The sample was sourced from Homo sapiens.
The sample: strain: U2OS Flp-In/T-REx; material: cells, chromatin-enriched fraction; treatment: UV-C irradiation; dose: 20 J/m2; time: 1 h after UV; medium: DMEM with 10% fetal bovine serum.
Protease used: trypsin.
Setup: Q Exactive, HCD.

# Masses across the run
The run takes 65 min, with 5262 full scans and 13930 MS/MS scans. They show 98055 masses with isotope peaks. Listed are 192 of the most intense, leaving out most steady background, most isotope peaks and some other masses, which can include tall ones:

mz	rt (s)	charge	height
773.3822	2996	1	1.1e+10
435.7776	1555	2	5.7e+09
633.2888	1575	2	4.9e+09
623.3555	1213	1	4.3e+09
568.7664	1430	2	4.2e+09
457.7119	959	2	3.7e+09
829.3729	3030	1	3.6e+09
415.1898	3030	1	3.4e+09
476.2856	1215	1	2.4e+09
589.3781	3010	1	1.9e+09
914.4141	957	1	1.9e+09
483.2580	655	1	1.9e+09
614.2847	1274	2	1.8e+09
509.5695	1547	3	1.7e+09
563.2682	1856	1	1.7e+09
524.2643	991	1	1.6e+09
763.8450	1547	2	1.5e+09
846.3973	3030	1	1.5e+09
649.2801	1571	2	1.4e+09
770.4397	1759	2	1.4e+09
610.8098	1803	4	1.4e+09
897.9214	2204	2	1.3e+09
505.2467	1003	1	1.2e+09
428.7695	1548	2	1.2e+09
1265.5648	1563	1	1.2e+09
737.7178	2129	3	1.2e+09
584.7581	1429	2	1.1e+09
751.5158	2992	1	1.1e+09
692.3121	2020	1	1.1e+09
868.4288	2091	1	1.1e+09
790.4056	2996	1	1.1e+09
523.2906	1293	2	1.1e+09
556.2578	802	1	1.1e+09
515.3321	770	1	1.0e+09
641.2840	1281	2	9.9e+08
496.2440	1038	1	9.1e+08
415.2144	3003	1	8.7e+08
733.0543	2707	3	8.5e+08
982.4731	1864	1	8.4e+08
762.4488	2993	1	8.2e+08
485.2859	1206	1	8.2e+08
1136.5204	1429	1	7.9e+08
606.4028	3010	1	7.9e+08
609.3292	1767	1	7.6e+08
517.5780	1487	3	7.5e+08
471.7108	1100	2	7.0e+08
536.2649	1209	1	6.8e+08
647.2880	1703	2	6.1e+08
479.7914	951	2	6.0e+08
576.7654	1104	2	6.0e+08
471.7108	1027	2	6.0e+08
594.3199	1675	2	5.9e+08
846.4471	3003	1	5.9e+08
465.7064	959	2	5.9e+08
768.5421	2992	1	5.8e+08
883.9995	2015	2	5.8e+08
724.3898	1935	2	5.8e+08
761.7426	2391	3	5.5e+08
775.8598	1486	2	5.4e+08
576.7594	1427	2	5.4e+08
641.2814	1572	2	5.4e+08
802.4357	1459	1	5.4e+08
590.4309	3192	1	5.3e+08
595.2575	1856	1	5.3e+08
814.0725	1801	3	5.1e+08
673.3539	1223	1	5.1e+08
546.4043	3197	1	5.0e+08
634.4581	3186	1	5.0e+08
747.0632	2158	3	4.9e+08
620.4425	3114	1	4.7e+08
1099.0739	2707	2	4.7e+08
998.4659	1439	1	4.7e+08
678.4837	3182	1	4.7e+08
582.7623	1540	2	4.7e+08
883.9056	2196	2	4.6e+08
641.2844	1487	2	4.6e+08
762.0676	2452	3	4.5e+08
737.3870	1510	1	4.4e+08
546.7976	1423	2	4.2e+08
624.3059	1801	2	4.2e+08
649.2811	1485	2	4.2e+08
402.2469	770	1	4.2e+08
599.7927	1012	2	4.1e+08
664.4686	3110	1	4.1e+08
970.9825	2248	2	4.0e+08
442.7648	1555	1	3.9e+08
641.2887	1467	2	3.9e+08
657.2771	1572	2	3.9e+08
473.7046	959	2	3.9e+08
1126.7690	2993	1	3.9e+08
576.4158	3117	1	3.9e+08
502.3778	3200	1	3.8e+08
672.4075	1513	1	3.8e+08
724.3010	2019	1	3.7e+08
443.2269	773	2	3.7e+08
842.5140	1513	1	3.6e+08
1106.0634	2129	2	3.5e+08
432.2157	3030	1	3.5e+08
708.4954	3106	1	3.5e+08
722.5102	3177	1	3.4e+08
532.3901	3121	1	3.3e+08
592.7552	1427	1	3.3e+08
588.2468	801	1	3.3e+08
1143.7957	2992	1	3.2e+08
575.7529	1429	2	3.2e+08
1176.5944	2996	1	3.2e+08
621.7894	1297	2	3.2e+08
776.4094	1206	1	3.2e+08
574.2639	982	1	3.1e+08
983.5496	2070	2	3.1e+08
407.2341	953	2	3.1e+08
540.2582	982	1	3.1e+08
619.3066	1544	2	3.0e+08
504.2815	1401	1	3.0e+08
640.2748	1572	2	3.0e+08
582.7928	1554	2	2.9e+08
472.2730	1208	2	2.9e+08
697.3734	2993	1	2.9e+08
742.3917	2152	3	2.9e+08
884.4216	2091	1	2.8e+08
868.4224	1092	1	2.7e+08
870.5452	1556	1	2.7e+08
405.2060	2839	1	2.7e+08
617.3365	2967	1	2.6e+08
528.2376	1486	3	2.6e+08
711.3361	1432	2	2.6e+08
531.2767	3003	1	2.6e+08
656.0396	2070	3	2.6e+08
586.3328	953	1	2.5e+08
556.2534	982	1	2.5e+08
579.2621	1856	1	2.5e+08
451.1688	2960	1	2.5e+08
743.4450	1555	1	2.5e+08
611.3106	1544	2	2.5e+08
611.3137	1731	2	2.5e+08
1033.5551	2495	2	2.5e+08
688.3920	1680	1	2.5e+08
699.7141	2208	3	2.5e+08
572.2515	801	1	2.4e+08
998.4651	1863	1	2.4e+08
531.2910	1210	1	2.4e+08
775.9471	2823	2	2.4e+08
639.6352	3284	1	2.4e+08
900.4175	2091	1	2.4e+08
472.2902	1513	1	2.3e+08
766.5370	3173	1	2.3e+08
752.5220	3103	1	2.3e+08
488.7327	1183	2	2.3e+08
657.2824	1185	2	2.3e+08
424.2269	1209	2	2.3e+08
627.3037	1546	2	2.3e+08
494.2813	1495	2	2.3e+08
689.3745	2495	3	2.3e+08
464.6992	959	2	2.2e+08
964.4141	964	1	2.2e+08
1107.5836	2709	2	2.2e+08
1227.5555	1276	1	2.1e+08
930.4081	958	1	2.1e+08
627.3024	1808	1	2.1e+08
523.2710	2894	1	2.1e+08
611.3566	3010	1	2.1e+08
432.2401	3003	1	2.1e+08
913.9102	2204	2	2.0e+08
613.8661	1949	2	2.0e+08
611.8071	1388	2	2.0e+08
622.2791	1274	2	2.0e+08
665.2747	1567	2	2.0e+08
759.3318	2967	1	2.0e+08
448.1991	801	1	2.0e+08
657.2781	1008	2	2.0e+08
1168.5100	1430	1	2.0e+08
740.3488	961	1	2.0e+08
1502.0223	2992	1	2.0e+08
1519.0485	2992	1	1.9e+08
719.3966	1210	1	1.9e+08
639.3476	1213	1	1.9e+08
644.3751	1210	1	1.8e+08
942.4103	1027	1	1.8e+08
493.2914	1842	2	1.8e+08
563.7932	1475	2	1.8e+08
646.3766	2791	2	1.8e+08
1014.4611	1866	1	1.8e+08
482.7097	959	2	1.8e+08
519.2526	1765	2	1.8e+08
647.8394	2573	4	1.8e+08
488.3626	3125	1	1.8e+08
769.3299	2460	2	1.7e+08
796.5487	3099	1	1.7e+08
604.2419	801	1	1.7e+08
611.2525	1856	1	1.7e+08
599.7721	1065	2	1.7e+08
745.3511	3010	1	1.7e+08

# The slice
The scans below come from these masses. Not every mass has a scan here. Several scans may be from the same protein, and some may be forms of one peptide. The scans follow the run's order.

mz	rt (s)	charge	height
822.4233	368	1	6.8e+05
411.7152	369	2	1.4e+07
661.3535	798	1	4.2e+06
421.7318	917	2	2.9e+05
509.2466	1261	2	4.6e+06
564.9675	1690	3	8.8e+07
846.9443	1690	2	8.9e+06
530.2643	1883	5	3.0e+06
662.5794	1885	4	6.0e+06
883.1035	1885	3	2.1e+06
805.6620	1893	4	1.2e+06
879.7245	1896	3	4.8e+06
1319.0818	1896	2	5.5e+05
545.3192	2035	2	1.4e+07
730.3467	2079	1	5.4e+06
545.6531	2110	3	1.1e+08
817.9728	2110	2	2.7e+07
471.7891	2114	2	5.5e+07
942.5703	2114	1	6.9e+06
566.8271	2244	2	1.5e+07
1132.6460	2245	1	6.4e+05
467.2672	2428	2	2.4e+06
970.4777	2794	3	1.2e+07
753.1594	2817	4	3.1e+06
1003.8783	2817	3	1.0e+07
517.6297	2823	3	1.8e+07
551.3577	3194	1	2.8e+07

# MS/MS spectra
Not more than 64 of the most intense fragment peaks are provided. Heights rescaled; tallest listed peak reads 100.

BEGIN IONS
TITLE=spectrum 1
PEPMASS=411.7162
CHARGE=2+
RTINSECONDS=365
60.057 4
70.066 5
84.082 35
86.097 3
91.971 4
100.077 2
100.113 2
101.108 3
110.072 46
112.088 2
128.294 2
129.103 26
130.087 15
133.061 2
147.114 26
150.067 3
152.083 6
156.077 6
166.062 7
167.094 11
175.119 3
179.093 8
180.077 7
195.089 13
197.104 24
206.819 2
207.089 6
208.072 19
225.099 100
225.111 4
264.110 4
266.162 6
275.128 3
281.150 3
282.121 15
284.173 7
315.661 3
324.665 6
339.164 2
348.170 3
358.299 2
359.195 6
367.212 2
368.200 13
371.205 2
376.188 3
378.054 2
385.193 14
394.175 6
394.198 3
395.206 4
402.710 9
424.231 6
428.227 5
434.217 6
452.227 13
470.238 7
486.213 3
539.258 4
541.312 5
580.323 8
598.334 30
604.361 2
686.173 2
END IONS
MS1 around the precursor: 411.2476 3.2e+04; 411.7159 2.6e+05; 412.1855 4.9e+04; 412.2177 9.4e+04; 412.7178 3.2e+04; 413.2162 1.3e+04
Ion assignments: y1 +K 147.114; y2 +H 284.173; y3 +S 371.205; y4 +G 428.227; y5 +L 541.312; y6 +G 598.334; y7++ +H 368.200; b2 +SH 225.099; b3 +G 282.121; b4 +L 395.206; b5 +G 452.227; b6 +S 539.258; y1-H2O 129.103; y1-NH3 130.087; y2-H2O 266.162; y6-H2O 580.323; y7-H2O++ 359.195; b2-H2O 207.089; b3-H2O 264.110; b5-H2O 434.217; a2 197.104; a4 367.212; a5 424.231; precursor-H2O++ 402.710; internal-HG-CO 167.094; internal-HG 195.089; imm(K-NH3) 84.082; imm(L/I) 86.097; imm(K) 101.108; imm(H) 110.072
Candidate: SHGLGSHK (prob. 0.99)
From: UV-stimulated scaffold protein A (UVSSA, Q2YD98)

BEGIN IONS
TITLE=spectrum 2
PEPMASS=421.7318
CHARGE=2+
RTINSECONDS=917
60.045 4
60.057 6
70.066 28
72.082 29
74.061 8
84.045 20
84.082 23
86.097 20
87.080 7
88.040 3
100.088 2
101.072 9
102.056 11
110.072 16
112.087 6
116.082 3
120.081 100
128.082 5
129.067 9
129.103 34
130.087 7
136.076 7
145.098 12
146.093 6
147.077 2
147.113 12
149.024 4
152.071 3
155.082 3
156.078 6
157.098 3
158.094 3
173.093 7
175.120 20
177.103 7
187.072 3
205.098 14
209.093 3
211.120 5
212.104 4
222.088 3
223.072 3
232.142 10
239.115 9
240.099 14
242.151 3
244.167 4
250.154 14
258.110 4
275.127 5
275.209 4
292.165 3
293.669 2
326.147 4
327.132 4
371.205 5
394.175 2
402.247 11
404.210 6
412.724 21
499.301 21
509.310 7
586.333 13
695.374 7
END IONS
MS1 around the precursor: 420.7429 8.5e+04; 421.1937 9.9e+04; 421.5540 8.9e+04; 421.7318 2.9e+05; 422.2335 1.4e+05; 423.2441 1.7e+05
Ion assignments: y1 +K 147.113; y2 +K 275.209; y4 +AY 509.310; y6 +GE 695.374; b2 +FG 205.098; y1-H2O 129.103; y1-NH3 130.087; a2 177.103; precursor-H2O++ 412.724; internal-GEA-H2O 240.099; internal-GEA 258.110; imm(E-H2O) 84.045; imm(K-NH3) 84.082; imm(E) 102.056; imm(F) 120.081; imm(Y) 136.076
Candidate: FGEAYKK (prob. 0.90); alternatively QQSPGLGR (prob. 0.10)
From: UV-stimulated scaffold protein A (UVSSA, Q2YD98)

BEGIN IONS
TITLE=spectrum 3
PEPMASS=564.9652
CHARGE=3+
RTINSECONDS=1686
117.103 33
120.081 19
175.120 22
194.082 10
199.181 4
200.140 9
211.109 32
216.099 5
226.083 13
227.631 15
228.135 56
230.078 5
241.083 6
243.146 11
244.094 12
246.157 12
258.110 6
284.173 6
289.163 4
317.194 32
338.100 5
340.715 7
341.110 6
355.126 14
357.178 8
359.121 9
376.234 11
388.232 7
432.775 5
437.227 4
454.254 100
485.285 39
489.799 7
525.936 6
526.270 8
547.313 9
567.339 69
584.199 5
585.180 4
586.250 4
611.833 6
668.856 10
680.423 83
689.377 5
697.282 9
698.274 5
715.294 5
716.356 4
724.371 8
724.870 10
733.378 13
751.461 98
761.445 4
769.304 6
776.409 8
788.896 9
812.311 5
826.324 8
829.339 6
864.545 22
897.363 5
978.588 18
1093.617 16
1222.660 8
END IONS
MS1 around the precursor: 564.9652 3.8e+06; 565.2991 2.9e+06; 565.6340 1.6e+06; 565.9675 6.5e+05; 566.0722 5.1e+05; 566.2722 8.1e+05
Ion assignments: y1 +R 175.120; y2 +A 246.157; y3 +A 317.194; y4 +H 454.254; y4++ 227.631; y5 +I 567.339; y5++ 284.173; y6 +L 680.423; y6++ 340.715; y7 +A 751.461; y7++ 376.234; y8 +L 864.545; y8++ 432.775; y9 +N 978.588; y9++ 489.799; y10 +D 1093.617; y10++ 547.313; y11 +E 1222.660; y11++ 611.833; y12++ +N 668.856; y13++ +E 733.378; b2 +VQ 228.135; b3 +E 357.178; b6 +NED 715.294; b7 +N 829.339; b13++ 724.371; y4-NH3 437.227; y13-NH3++ 724.870; y14-NH3++ 788.896; b2-NH3 211.109; b6-H2O 697.282; b7-NH3 812.311; a2 200.140; internal-EN-CO 216.099; internal-EN-H2O 226.083; internal-DN 230.078; internal-EN 244.094; internal-QE 258.110; internal-NED-H2O 341.110; internal-NED 359.121
Candidate: VQENEDNLALIHAAR (prob. 0.99)
From: UV-stimulated scaffold protein A (UVSSA, Q2YD98)

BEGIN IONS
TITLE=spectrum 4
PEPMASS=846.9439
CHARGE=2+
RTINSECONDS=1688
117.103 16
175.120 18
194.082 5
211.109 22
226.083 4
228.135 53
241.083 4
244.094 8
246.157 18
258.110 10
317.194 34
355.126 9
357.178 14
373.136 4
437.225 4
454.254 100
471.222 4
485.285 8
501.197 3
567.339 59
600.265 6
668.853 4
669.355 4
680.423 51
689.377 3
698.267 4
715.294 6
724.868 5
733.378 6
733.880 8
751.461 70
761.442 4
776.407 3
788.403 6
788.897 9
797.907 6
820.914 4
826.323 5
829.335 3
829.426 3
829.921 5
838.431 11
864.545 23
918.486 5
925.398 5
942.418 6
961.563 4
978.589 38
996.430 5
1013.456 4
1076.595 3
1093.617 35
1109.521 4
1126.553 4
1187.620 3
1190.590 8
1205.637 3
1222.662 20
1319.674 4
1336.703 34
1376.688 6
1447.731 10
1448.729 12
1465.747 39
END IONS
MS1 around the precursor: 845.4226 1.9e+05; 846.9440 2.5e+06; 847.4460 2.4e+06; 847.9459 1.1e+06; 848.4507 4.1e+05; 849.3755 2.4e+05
Same neutral mass as scan 3, in a different charge state and at about the same time. Shared peaks include scan 3's y6, y7, y8, y9, y10, y11, y12++ and y13++.
Ion assignments: y1 +R 175.120; y2 +A 246.157; y3 +A 317.194; y4 +H 454.254; y5 +I 567.339; y6 +L 680.423; y7 +A 751.461; y8 +L 864.545; y9 +N 978.589; y10 +D 1093.617; y11 +E 1222.662; y12 +N 1336.703; y12++ 668.853; y13 +E 1465.747; y13++ 733.378; b2 +VQ 228.135; b3 +E 357.178; b4 +N 471.222; b5 +E 600.265; b6 +D 715.294; b7 +N 829.335; b8 +L 942.418; b9 +A 1013.456; b10 +L 1126.553; b12 +IH 1376.688; b13 +A 1447.731; y4-NH3 437.225; y9-NH3 961.563; y10-NH3 1076.595; y11-NH3 1205.637; y12-NH3 1319.674; y13-NH3 1448.729; y13-NH3++ 724.868; y14-H2O++ 788.403; y14-NH3++ 788.897; b2-NH3 211.109; b6-NH3 698.267; b8-NH3 925.398; b9-NH3 996.430; b10-NH3 1109.521; precursor-NH3++ 838.431; internal-EN-H2O 226.083; internal-EN 244.094; internal-QE 258.110; internal-ENE-H2O 355.126; internal-ENE 373.136; internal-QENE 501.197; y12++ isotope 669.355; y13++ isotope 733.880
Candidate: VQENEDNLALIHAAR (prob. 0.99)
From: UV-stimulated scaffold protein A (UVSSA, Q2YD98)

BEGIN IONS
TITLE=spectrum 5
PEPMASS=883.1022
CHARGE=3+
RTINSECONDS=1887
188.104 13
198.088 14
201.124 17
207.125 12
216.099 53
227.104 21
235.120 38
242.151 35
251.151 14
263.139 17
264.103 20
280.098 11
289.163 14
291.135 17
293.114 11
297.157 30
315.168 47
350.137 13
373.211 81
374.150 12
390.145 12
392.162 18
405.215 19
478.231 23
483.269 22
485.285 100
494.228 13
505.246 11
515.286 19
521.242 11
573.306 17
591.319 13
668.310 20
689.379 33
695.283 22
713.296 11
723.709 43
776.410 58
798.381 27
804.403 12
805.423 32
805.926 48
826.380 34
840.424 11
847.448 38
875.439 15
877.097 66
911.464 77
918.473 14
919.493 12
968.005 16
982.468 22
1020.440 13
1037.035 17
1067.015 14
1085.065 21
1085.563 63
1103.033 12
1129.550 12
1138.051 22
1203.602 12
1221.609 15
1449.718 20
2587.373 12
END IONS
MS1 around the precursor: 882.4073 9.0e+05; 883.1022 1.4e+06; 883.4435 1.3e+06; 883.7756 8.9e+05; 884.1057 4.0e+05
Ion assignments: y3 +PEK 373.211; y5 +AA 515.286; y11 1203.602; y14++ +HLR 805.423; y16++ +PD 911.464; y17++ +I 968.005; y19++ +PH 1085.065; b3 +EGY 350.137; b6 +EPH 713.296; b7 +I 826.380; b18++ 1067.015; b20++ +AA 1138.051; b6-H2O 695.283; b9-H2O 1020.440; b20-NH3++ 1129.550; a7 798.381; precursor-H2O+++ 877.097; y14++ isotope 805.926
Candidate: EGYEPHIPDHLRPEYGLEAAPEK (prob. 0.90)
From: UV-stimulated scaffold protein A (UVSSA, Q2YD98)

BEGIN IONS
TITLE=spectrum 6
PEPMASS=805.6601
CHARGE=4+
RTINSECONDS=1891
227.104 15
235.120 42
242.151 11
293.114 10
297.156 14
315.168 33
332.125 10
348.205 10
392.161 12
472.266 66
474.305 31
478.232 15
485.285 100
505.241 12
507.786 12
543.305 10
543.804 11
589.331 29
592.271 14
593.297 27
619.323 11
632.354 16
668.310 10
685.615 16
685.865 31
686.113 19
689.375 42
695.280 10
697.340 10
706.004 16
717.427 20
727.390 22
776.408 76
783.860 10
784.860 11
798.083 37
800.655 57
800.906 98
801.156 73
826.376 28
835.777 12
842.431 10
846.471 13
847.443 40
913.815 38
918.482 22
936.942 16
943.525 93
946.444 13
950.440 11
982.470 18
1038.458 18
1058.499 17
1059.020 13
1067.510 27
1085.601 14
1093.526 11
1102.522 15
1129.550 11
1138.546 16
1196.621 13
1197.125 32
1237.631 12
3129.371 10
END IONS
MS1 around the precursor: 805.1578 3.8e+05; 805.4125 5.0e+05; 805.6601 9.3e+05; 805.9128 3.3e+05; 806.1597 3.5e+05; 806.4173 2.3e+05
Ion assignments: y4 474.305; y5 +D 589.331; y6 +K 717.427; y7 +E 846.471; y8 +P 943.525; y8++ 472.266; y9++ +A 507.786; y10 +A 1085.601; y10++ 543.305; y19+++ 727.390; y21++ +PD 1196.621; y21+++ 798.083; y22+++ +I 835.777; y24+++ +PH 913.815; b7 826.376; b9 +PD 1038.458; b19++ 1102.522; b3-H2O 332.125; b6-H2O 695.280; b16-H2O++ 936.942; b18-NH3++ 1058.499; b19-H2O++ 1093.526; precursor-H2O++++ 800.655; precursor-NH3++++ 800.906; internal-EP 227.104; internal-PH 235.120; internal-YE 293.114; internal-PHI 348.205; internal-PHIPDH 697.340; y10++ isotope 543.804; precursor-NH3++++ isotope 801.156; y21++ isotope 1197.125
Candidate: EGYEPHIPDHLRPEYGLEAAPEKDTVVR isolated at M+2 (prob. 0.90)
From: UV-stimulated scaffold protein A (UVSSA, Q2YD98)

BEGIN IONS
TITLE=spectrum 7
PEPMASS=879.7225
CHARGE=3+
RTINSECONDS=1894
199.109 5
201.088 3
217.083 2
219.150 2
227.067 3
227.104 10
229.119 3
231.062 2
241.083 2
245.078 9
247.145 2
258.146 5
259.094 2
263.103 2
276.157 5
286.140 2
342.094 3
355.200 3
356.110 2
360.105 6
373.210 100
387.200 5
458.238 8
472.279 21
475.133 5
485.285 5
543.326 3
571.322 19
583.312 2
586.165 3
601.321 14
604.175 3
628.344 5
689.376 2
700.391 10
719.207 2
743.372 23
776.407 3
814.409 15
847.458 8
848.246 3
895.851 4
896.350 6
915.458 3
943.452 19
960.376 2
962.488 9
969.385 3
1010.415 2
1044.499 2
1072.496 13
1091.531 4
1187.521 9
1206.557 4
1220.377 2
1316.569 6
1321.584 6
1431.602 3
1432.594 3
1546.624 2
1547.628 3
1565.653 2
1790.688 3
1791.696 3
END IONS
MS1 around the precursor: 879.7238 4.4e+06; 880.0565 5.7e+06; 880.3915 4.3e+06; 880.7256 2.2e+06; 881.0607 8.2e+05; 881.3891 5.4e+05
Ion assignments: y2 +EK 276.157; y3 +P 373.210; y4 +V 472.279; y5 +E 601.321; y6 +V 700.391; y7 +F 847.458; y8 +D 962.488; y9 +E 1091.531; y10 +D 1206.557; y11 +D 1321.584; y13 +DE 1565.653; b3 +RTE 387.200; b4 +A 458.238; b5 +L 571.322; b6 +G 628.344; b7 +D 743.372; b8 +A 814.409; b9 +E 943.452; b10 +E 1072.496; b11 +D 1187.521; b12 +E 1316.569; b13 +D 1431.602; b14 +D 1546.624; b16 +ED 1790.688; b16++ 895.851; b17++ +F 969.385; y2-H2O 258.146; y3-H2O 355.200; y5-H2O 583.312; b17-H2O++ 960.376; a5 543.326; a9 915.458; a10 1044.499; internal-PE-CO 199.109; internal-EA 201.088; internal-ED-CO 217.083; internal-FV-CO 219.150; internal-ED-H2O 227.067; internal-PE 227.104; internal-VE 229.119; internal-DD 231.062; internal-EE-H2O 241.083; internal-ED 245.078; internal-FV 247.145; internal-EE 259.094; internal-DF 263.103; internal-LGD 286.140; internal-DED-H2O 342.094; internal-DED 360.105; internal-DEDD 475.133; b16++ isotope 896.350; b13 isotope 1432.594; b14 isotope 1547.628; b16 isotope 1791.696
Candidate: RTEALGDAEEDEDDEDFVEVPEK (prob. 0.99)
From: UV-stimulated scaffold protein A (UVSSA, Q2YD98)

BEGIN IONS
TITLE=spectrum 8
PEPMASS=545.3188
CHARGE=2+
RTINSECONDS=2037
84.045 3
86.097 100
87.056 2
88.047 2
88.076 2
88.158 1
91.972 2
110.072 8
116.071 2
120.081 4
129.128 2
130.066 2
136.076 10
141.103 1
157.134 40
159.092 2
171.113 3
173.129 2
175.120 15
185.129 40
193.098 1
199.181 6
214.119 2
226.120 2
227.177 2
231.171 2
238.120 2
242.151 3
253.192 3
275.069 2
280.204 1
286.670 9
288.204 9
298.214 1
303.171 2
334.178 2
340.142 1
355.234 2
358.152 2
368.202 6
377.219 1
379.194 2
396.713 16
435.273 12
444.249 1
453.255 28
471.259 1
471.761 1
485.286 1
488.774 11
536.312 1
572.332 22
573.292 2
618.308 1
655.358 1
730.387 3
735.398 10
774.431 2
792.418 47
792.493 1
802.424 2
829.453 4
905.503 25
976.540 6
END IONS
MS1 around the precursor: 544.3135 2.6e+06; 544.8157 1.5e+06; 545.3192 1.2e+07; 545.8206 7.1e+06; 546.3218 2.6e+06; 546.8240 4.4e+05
Ion assignments: y1 +R 175.120; y2 +L 288.204; y3 +F 435.273; y4 +H 572.332; y4++ 286.670; y5 +Y 735.398; y5++ 368.202; y6 +G 792.418; y6++ 396.713; y7 +L 905.503; y7++ 453.255; y8 +A 976.540; y8++ 488.774; b2 +LA 185.129; b3 +L 298.214; b4 +G 355.234; b6 +YH 655.358; b7 +F 802.424; b3-H2O 280.204; a2 157.134; a7 774.431; precursor-H2O++ 536.312; internal-LG 171.113; internal-ALG 242.151; internal-LGY 334.178; internal-GYH 358.152; imm(L/I) 86.097; imm(H) 110.072; imm(F) 120.081; imm(Y) 136.076
Candidate: LALGYHFLR (prob. 0.99)
From: UV-stimulated scaffold protein A (UVSSA, Q2YD98)

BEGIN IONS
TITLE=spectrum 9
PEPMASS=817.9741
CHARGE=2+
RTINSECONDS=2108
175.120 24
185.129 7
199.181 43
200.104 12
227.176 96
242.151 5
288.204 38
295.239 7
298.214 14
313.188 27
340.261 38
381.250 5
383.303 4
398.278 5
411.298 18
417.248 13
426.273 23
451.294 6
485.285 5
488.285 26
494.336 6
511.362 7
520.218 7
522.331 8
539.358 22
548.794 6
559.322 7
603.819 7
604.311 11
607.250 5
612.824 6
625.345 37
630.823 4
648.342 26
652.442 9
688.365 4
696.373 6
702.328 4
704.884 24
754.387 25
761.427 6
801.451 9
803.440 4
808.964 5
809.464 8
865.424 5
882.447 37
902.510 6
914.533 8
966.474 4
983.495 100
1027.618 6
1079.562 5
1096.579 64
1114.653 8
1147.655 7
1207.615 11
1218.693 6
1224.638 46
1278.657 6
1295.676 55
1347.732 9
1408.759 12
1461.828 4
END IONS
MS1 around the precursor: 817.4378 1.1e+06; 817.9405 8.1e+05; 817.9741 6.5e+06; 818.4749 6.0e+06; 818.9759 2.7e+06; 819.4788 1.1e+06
Ion assignments: y1 +R 175.120; y2 +I 288.204; y3 +E 417.248; y4 +A 488.285; y5 +H 625.345; y6 +E 754.387; y7 +Q 882.447; y8 +T 983.495; y9 +L 1096.579; y9++ 548.794; y10 +Q 1224.638; y10++ 612.824; y11 +A 1295.676; y11++ 648.342; y12 +I 1408.759; y12++ 704.884; y13++ +L 761.427; b2 +LL 227.176; b3 +I 340.261; b4 +A 411.298; b5 +Q 539.358; b6 +L 652.442; b10 1147.655; b11 +A 1218.693; b12 +E 1347.732; y7-NH3 865.424; y8-NH3 966.474; y9-NH3 1079.562; y10-NH3 1207.615; y10-H2O++ 603.819; y10-NH3++ 604.311; y11-NH3 1278.657; y12-NH3++ 696.373; b5-NH3 522.331; a2 199.181; a4 383.303; a5 511.362; precursor-H2O++ 808.964; internal-IA 185.129; internal-AQ 200.104; internal-QL 242.151; internal-LIA 298.214; internal-IAQ 313.188; internal-LIAQ 426.273; precursor-H2O++ isotope 809.464
Candidate: LLIAQLTQEHAEIR (prob. 0.99)
From: UV-stimulated scaffold protein A (UVSSA, Q2YD98)

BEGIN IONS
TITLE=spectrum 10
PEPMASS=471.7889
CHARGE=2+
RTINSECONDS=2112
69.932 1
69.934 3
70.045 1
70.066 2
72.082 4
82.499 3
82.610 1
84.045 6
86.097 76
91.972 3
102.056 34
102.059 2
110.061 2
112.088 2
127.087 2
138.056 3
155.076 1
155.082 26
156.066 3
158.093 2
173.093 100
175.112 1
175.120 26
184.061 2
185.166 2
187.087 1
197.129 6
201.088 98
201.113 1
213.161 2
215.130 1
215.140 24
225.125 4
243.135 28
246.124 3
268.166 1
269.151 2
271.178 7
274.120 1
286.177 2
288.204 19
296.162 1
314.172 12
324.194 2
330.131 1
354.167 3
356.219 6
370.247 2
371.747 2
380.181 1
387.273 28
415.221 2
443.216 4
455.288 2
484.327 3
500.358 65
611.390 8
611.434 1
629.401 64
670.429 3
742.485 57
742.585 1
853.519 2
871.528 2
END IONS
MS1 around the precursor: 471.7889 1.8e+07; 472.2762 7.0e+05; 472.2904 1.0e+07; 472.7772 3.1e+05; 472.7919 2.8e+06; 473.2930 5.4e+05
Ion assignments: y1 +R 175.120; y2 +L 288.204; y3 +V 387.273; y4 +L 500.358; y5 +E 629.401; y6 +L 742.485; y6++ 371.747; y7 +E 871.528; b2 +AE 201.088; b3 +L 314.172; b4 +E 443.216; y1-NH3 158.093; y2-NH3 271.178; y3-NH3 370.247; y5-H2O 611.390; y7-H2O 853.519; b3-H2O 296.162; a2 173.093; a3 286.177; a4 415.221; internal-LV-CO 185.166; internal-LV 213.161; internal-EL-CO 215.140; internal-EL-H2O 225.125; internal-EL 243.135; internal-LEL 356.219; internal-LELV 455.288; imm(V) 72.082; imm(E-H2O) 84.045; imm(L/I) 86.097; imm(E) 102.056; imm(R-NH3) 112.088
Candidate: AELELVLR (prob. 0.99)
From: UV-stimulated scaffold protein A (UVSSA, Q2YD98)

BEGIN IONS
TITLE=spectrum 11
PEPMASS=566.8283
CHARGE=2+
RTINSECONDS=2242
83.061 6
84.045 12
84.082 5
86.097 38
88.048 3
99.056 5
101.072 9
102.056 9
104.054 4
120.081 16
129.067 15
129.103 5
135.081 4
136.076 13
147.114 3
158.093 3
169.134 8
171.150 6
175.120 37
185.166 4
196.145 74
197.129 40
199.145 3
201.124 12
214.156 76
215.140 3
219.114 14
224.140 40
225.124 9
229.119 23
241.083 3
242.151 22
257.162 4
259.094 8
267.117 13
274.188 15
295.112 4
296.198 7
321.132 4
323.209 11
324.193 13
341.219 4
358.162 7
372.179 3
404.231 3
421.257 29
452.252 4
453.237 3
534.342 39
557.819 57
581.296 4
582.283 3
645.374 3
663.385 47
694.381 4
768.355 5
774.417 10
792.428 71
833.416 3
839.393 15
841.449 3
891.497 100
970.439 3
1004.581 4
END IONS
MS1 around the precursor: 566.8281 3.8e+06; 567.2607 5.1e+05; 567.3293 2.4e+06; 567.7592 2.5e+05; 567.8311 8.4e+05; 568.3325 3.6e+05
Ion assignments: y1 +R 175.120; y2 +V 274.188; y3 +F 421.257; y4 +L 534.342; y5 +E 663.385; y6 +E 792.428; y7 +V 891.497; y8 +I 1004.581; b2 +QI 242.151; b3 +V 341.219; y1-NH3 158.093; y2-NH3 257.162; y3-NH3 404.231; y5-H2O 645.374; y6-H2O 774.417; b2-H2O 224.140; b2-NH3 225.124; b3-H2O 323.209; b3-NH3 324.193; b4-H2O 452.252; b4-NH3 453.237; b5-H2O 581.296; b5-NH3 582.283; b6-H2O 694.381; b7-H2O 841.449; a1 101.072; a2 214.156; precursor-H2O++ 557.819; internal-VE-CO 201.124; internal-VE 229.119; internal-EE-H2O 241.083; internal-EE 259.094; internal-VEE 358.162; internal-EEL 372.179; imm(E-H2O) 84.045; imm(L/I) 86.097; imm(E) 102.056; imm(F) 120.081
Candidate: QIVEELFVR (prob. 0.99)
From: UV-stimulated scaffold protein A (UVSSA, Q2YD98)

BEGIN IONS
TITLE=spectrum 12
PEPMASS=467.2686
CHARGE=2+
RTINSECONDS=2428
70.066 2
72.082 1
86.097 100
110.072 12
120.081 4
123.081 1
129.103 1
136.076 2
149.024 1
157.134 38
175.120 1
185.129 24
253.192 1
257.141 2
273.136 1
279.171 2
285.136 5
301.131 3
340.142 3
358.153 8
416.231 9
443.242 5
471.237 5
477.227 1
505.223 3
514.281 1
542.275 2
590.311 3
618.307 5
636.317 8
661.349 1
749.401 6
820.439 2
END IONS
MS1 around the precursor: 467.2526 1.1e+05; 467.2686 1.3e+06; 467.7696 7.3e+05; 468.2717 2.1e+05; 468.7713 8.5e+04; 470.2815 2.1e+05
Against scan 8, this peptide measures about 156.10 Da lighter. Recurring here: scan 8's b2. Shifted by that mass: scan 8's y3 to 279.171 (y2 here), y4 to 416.231 (y3 here), y6 to 636.317 (y5 here), y7 to 749.401 (y6 here), y8 to 820.439 (y7 here).
Ion assignments: y2 +FL 279.171; y3 +H 416.231; y5 +GY 636.317; y6 +L 749.401; y7 +A 820.439; b2 +LA 185.129; a2 157.134; internal-HF-CO 257.141; internal-YH-CO 273.136; internal-HF 285.136; internal-YH 301.131; internal-GYH 358.153; internal-LGYH 471.237; internal-GYHF 505.223; imm(L/I) 86.097; imm(H) 110.072; imm(F) 120.081; imm(Y) 136.076
Candidate: LALGYHFL (prob. 0.99)
From: UV-stimulated scaffold protein A (UVSSA, Q2YD98)

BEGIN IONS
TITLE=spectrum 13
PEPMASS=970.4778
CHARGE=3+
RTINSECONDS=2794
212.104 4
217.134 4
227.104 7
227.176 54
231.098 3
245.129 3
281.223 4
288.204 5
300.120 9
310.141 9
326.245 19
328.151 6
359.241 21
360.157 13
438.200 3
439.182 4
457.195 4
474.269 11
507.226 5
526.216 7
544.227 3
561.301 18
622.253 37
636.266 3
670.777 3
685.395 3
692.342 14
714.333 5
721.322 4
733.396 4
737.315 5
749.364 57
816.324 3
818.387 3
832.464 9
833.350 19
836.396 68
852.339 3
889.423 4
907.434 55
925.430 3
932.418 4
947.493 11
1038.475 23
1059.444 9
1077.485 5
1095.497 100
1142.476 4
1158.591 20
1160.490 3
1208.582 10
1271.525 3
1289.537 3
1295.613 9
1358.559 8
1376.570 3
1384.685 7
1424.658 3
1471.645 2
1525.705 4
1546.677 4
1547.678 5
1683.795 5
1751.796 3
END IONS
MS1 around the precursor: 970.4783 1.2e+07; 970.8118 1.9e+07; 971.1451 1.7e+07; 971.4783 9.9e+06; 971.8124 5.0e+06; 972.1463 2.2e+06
Ion assignments: y2 +LR 288.204; y3 +A 359.241; y4 +D 474.269; y5 +S 561.301; y6 +M 692.342; y7 +G 749.364; y8 +S 836.396; y9 +A 907.434; y10 +M 1038.475; y11 +G 1095.497; y12 +L 1208.582; y13 +S 1295.613; y14 +E 1424.658; y15 +T 1525.705; y17 +PE 1751.796; b2 +LL 227.176; b3 +V 326.245; b6 +PFD 685.395; b7 +F 832.464; b8 +D 947.493; b10 +PN 1158.591; b12 +PE 1384.685; y8-H2O 818.387; y9-H2O 889.423; y11-H2O 1077.485; b15-H2O 1683.795; internal-PN 212.104; internal-PF-CO 217.134; internal-PE 227.104; internal-ET 231.098; internal-PF 245.129; internal-PET-H2O 310.141; internal-PET 328.151; internal-PFD 360.157; internal-PNPE 438.200; internal-PETE 457.195; internal-PFDF 507.226; internal-PETES 544.227; internal-PFDFD 622.253
Candidate: LLVPFDFDPNPETESLGMASGMSDALR (prob. 0.90)
From: UV-stimulated scaffold protein A (UVSSA, Q2YD98)

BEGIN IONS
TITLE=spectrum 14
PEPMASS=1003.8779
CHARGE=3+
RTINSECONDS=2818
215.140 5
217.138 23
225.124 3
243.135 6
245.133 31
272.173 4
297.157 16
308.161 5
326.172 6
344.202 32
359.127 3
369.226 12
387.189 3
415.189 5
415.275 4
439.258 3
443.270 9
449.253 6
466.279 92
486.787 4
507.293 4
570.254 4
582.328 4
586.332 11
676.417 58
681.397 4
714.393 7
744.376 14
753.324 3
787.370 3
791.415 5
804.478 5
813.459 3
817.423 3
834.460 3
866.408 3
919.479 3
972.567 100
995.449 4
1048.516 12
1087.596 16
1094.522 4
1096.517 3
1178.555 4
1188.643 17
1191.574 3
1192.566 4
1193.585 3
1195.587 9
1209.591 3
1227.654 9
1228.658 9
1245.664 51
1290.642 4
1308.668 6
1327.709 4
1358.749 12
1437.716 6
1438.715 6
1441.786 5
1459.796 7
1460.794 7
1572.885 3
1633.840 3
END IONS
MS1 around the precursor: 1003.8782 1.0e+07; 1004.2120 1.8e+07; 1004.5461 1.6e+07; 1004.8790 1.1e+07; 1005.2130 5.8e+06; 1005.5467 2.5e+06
Ion assignments: y2 +PR 272.173; y3 +P 369.226; y4 +P 466.279; y6 +PL 676.417; y7 +Q 804.478; y9 +PA 972.567; y9++ 486.787; y10 +D 1087.596; y11 +T 1188.643; y12 +G 1245.664; y13 +L 1358.749; y14 +T 1459.796; y15 +L 1572.885; b2 +ML 245.133; b3 +V 344.202; b4 +V 443.270; b7 +SNF 791.415; b8 +Q 919.479; b9 +E 1048.516; b10 +F 1195.587; b11 +L 1308.668; b12 +E 1437.716; y4-NH3 449.253; y12-H2O 1227.654; y14-H2O 1441.786; b10-NH3 1178.555; b14-H2O 1633.840; a2 217.138; a4 415.275; internal-LT 215.140; internal-LE-H2O 225.124; internal-LE 243.135; internal-PAQ 297.157; internal-LGTD 387.189; internal-PAQPL 507.293; y12-H2O isotope 1228.658; b12 isotope 1438.715; y14 isotope 1460.794
Candidate: MLVVSNFQEFLELTLGTDPAQPLPPPR (prob. 0.99)
From: UV-stimulated scaffold protein A (UVSSA, Q2YD98)

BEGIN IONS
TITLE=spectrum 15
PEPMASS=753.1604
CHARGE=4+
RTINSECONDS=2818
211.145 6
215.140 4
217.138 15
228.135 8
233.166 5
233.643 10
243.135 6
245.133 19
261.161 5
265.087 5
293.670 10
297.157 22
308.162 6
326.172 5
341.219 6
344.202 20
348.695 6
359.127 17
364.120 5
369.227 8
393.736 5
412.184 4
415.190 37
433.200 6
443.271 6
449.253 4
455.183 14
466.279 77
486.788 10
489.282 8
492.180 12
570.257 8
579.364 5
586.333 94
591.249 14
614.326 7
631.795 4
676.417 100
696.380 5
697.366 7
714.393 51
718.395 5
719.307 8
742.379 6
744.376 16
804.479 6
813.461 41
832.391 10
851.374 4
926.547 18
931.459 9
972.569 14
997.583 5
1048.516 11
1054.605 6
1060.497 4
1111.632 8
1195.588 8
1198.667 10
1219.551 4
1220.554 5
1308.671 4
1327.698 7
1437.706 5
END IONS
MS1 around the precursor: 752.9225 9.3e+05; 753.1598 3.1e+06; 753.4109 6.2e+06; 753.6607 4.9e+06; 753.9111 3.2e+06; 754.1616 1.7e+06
The same neutral mass as scan 14, in a different charge state and at about the same time. Shared peaks include that scan's b11, b12, y3, y4, y6, y7, y9 and y9++.
Ion assignments: y3 +PPR 369.227; y4 +P 466.279; y4++ 233.643; y5 +L 579.364; y6 +P 676.417; y7 +Q 804.479; y9 +PA 972.569; y9++ 486.788; b2 +ML 245.133; b3 +V 344.202; b4 +V 443.271; b9 1048.516; b10 +F 1195.588; b11 +L 1308.671; b12 +E 1437.706; y4-NH3 449.253; y12-H2O++ 614.326; a2 217.138; internal-PAQ 297.157; internal-DPAQ 412.184
Candidate: MLVVSNFQEFLELTLGTDPAQPLPPPR (prob. 0.99)
From: UV-stimulated scaffold protein A (UVSSA, Q2YD98)

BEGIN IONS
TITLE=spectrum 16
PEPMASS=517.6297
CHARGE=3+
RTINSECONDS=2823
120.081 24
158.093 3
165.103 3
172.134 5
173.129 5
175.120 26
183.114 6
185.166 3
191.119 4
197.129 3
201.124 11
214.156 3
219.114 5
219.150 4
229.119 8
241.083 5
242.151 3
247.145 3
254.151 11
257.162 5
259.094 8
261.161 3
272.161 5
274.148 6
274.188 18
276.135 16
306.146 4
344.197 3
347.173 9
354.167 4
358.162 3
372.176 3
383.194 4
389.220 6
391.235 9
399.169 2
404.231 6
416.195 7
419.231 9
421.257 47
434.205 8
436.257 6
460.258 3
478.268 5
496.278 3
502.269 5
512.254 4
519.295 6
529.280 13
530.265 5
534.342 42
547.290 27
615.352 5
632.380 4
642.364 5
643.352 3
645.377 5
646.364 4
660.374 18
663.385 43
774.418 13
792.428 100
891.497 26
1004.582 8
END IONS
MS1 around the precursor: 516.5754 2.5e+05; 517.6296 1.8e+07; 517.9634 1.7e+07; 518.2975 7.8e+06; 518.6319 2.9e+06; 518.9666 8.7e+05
Against scan 11, this peptide measures about 418.23 Da heavier. The peaks in common include that scan's y1, y2, y3, y4, y5, y6, y7 and y8. Moved by the same mass: that scan's b2 to 660.374 (b6 here).
Ion assignments: y1 +R 175.120; y2 +V 274.188; y3 +F 421.257; y4 +L 534.342; y5 +E 663.385; y6 +E 792.428; y7 +V 891.497; y8 +I 1004.582; b2 +LS 201.124; b3 +A 272.161; b4 +F 419.231; b5 +Q 547.290; b6 +I 660.374; y1-NH3 158.093; y2-NH3 257.162; y3-NH3 404.231; y5-H2O 645.377; y5-NH3 646.364; y6-H2O 774.418; b2-H2O 183.114; b3-H2O 254.151; b5-H2O 529.280; b5-NH3 530.265; b6-H2O 642.364; b6-NH3 643.352; a2 173.129; a4 391.235; a5 519.295; a6 632.380; internal-AF-CO 191.119; internal-QI-CO 214.156; internal-AF 219.114; internal-FV-CO 219.150; internal-VE 229.119; internal-EE-H2O 241.083; internal-QI 242.151; internal-FV 247.145; internal-EE 259.094; internal-LF 261.161; internal-FQ 276.135; internal-SAF 306.146; internal-AFQ 347.173; internal-EEL-H2O 354.167; internal-VEE 358.162; internal-EEL 372.176; internal-FQI 389.220; internal-SAFQ 434.205; internal-AFQI 460.258; imm(F) 120.081
Candidate: LSAFQIVEELFVR (prob. 0.99)
From: UV-stimulated scaffold protein A (UVSSA, Q2YD98)

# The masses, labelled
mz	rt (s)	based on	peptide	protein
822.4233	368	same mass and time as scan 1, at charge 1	SHGLGSHK	UVSSA
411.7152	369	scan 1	SHGLGSHK	UVSSA
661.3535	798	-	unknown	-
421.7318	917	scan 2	FGEAYKK	UVSSA
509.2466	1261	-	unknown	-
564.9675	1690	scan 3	VQENEDNLALIHAAR	UVSSA
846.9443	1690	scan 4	VQENEDNLALIHAAR	UVSSA
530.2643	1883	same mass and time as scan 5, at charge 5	EGYEPHIPDHLRPEYGLEAAPEK	UVSSA
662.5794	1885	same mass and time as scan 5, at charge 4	EGYEPHIPDHLRPEYGLEAAPEK	UVSSA
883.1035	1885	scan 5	EGYEPHIPDHLRPEYGLEAAPEK	UVSSA
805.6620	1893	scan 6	EGYEPHIPDHLRPEYGLEAAPEKDTVVR isolated at M+2	UVSSA
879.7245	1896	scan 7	RTEALGDAEEDEDDEDFVEVPEK	UVSSA
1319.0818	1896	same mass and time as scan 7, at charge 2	RTEALGDAEEDEDDEDFVEVPEK	UVSSA
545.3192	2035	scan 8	LALGYHFLR	UVSSA
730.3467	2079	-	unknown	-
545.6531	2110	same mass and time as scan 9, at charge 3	LLIAQLTQEHAEIR	UVSSA
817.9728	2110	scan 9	LLIAQLTQEHAEIR	UVSSA
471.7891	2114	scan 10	AELELVLR	UVSSA
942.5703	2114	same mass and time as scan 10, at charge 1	AELELVLR	UVSSA
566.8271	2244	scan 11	QIVEELFVR	UVSSA
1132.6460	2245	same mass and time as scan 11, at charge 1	QIVEELFVR	UVSSA
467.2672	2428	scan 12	LALGYHFL	UVSSA
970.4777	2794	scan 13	LLVPFDFDPNPETESLGMASGMSDALR	UVSSA
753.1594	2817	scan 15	MLVVSNFQEFLELTLGTDPAQPLPPPR	UVSSA
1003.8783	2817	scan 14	MLVVSNFQEFLELTLGTDPAQPLPPPR	UVSSA
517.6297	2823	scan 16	LSAFQIVEELFVR	UVSSA
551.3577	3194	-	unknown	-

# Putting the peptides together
- Scans 1, 2, 3, 4, 5, 6, 7, 8, 9, 10, 11, 12, 13, 14, 15 and 16: 14 peptides of UV-stimulated scaffold protein A (UVSSA, Q2YD98). These scans cover residues 45-71, 77-103, 124-139, 202-228, 295-302, 316-330, 369-376 and 392-442 of its 709 residues.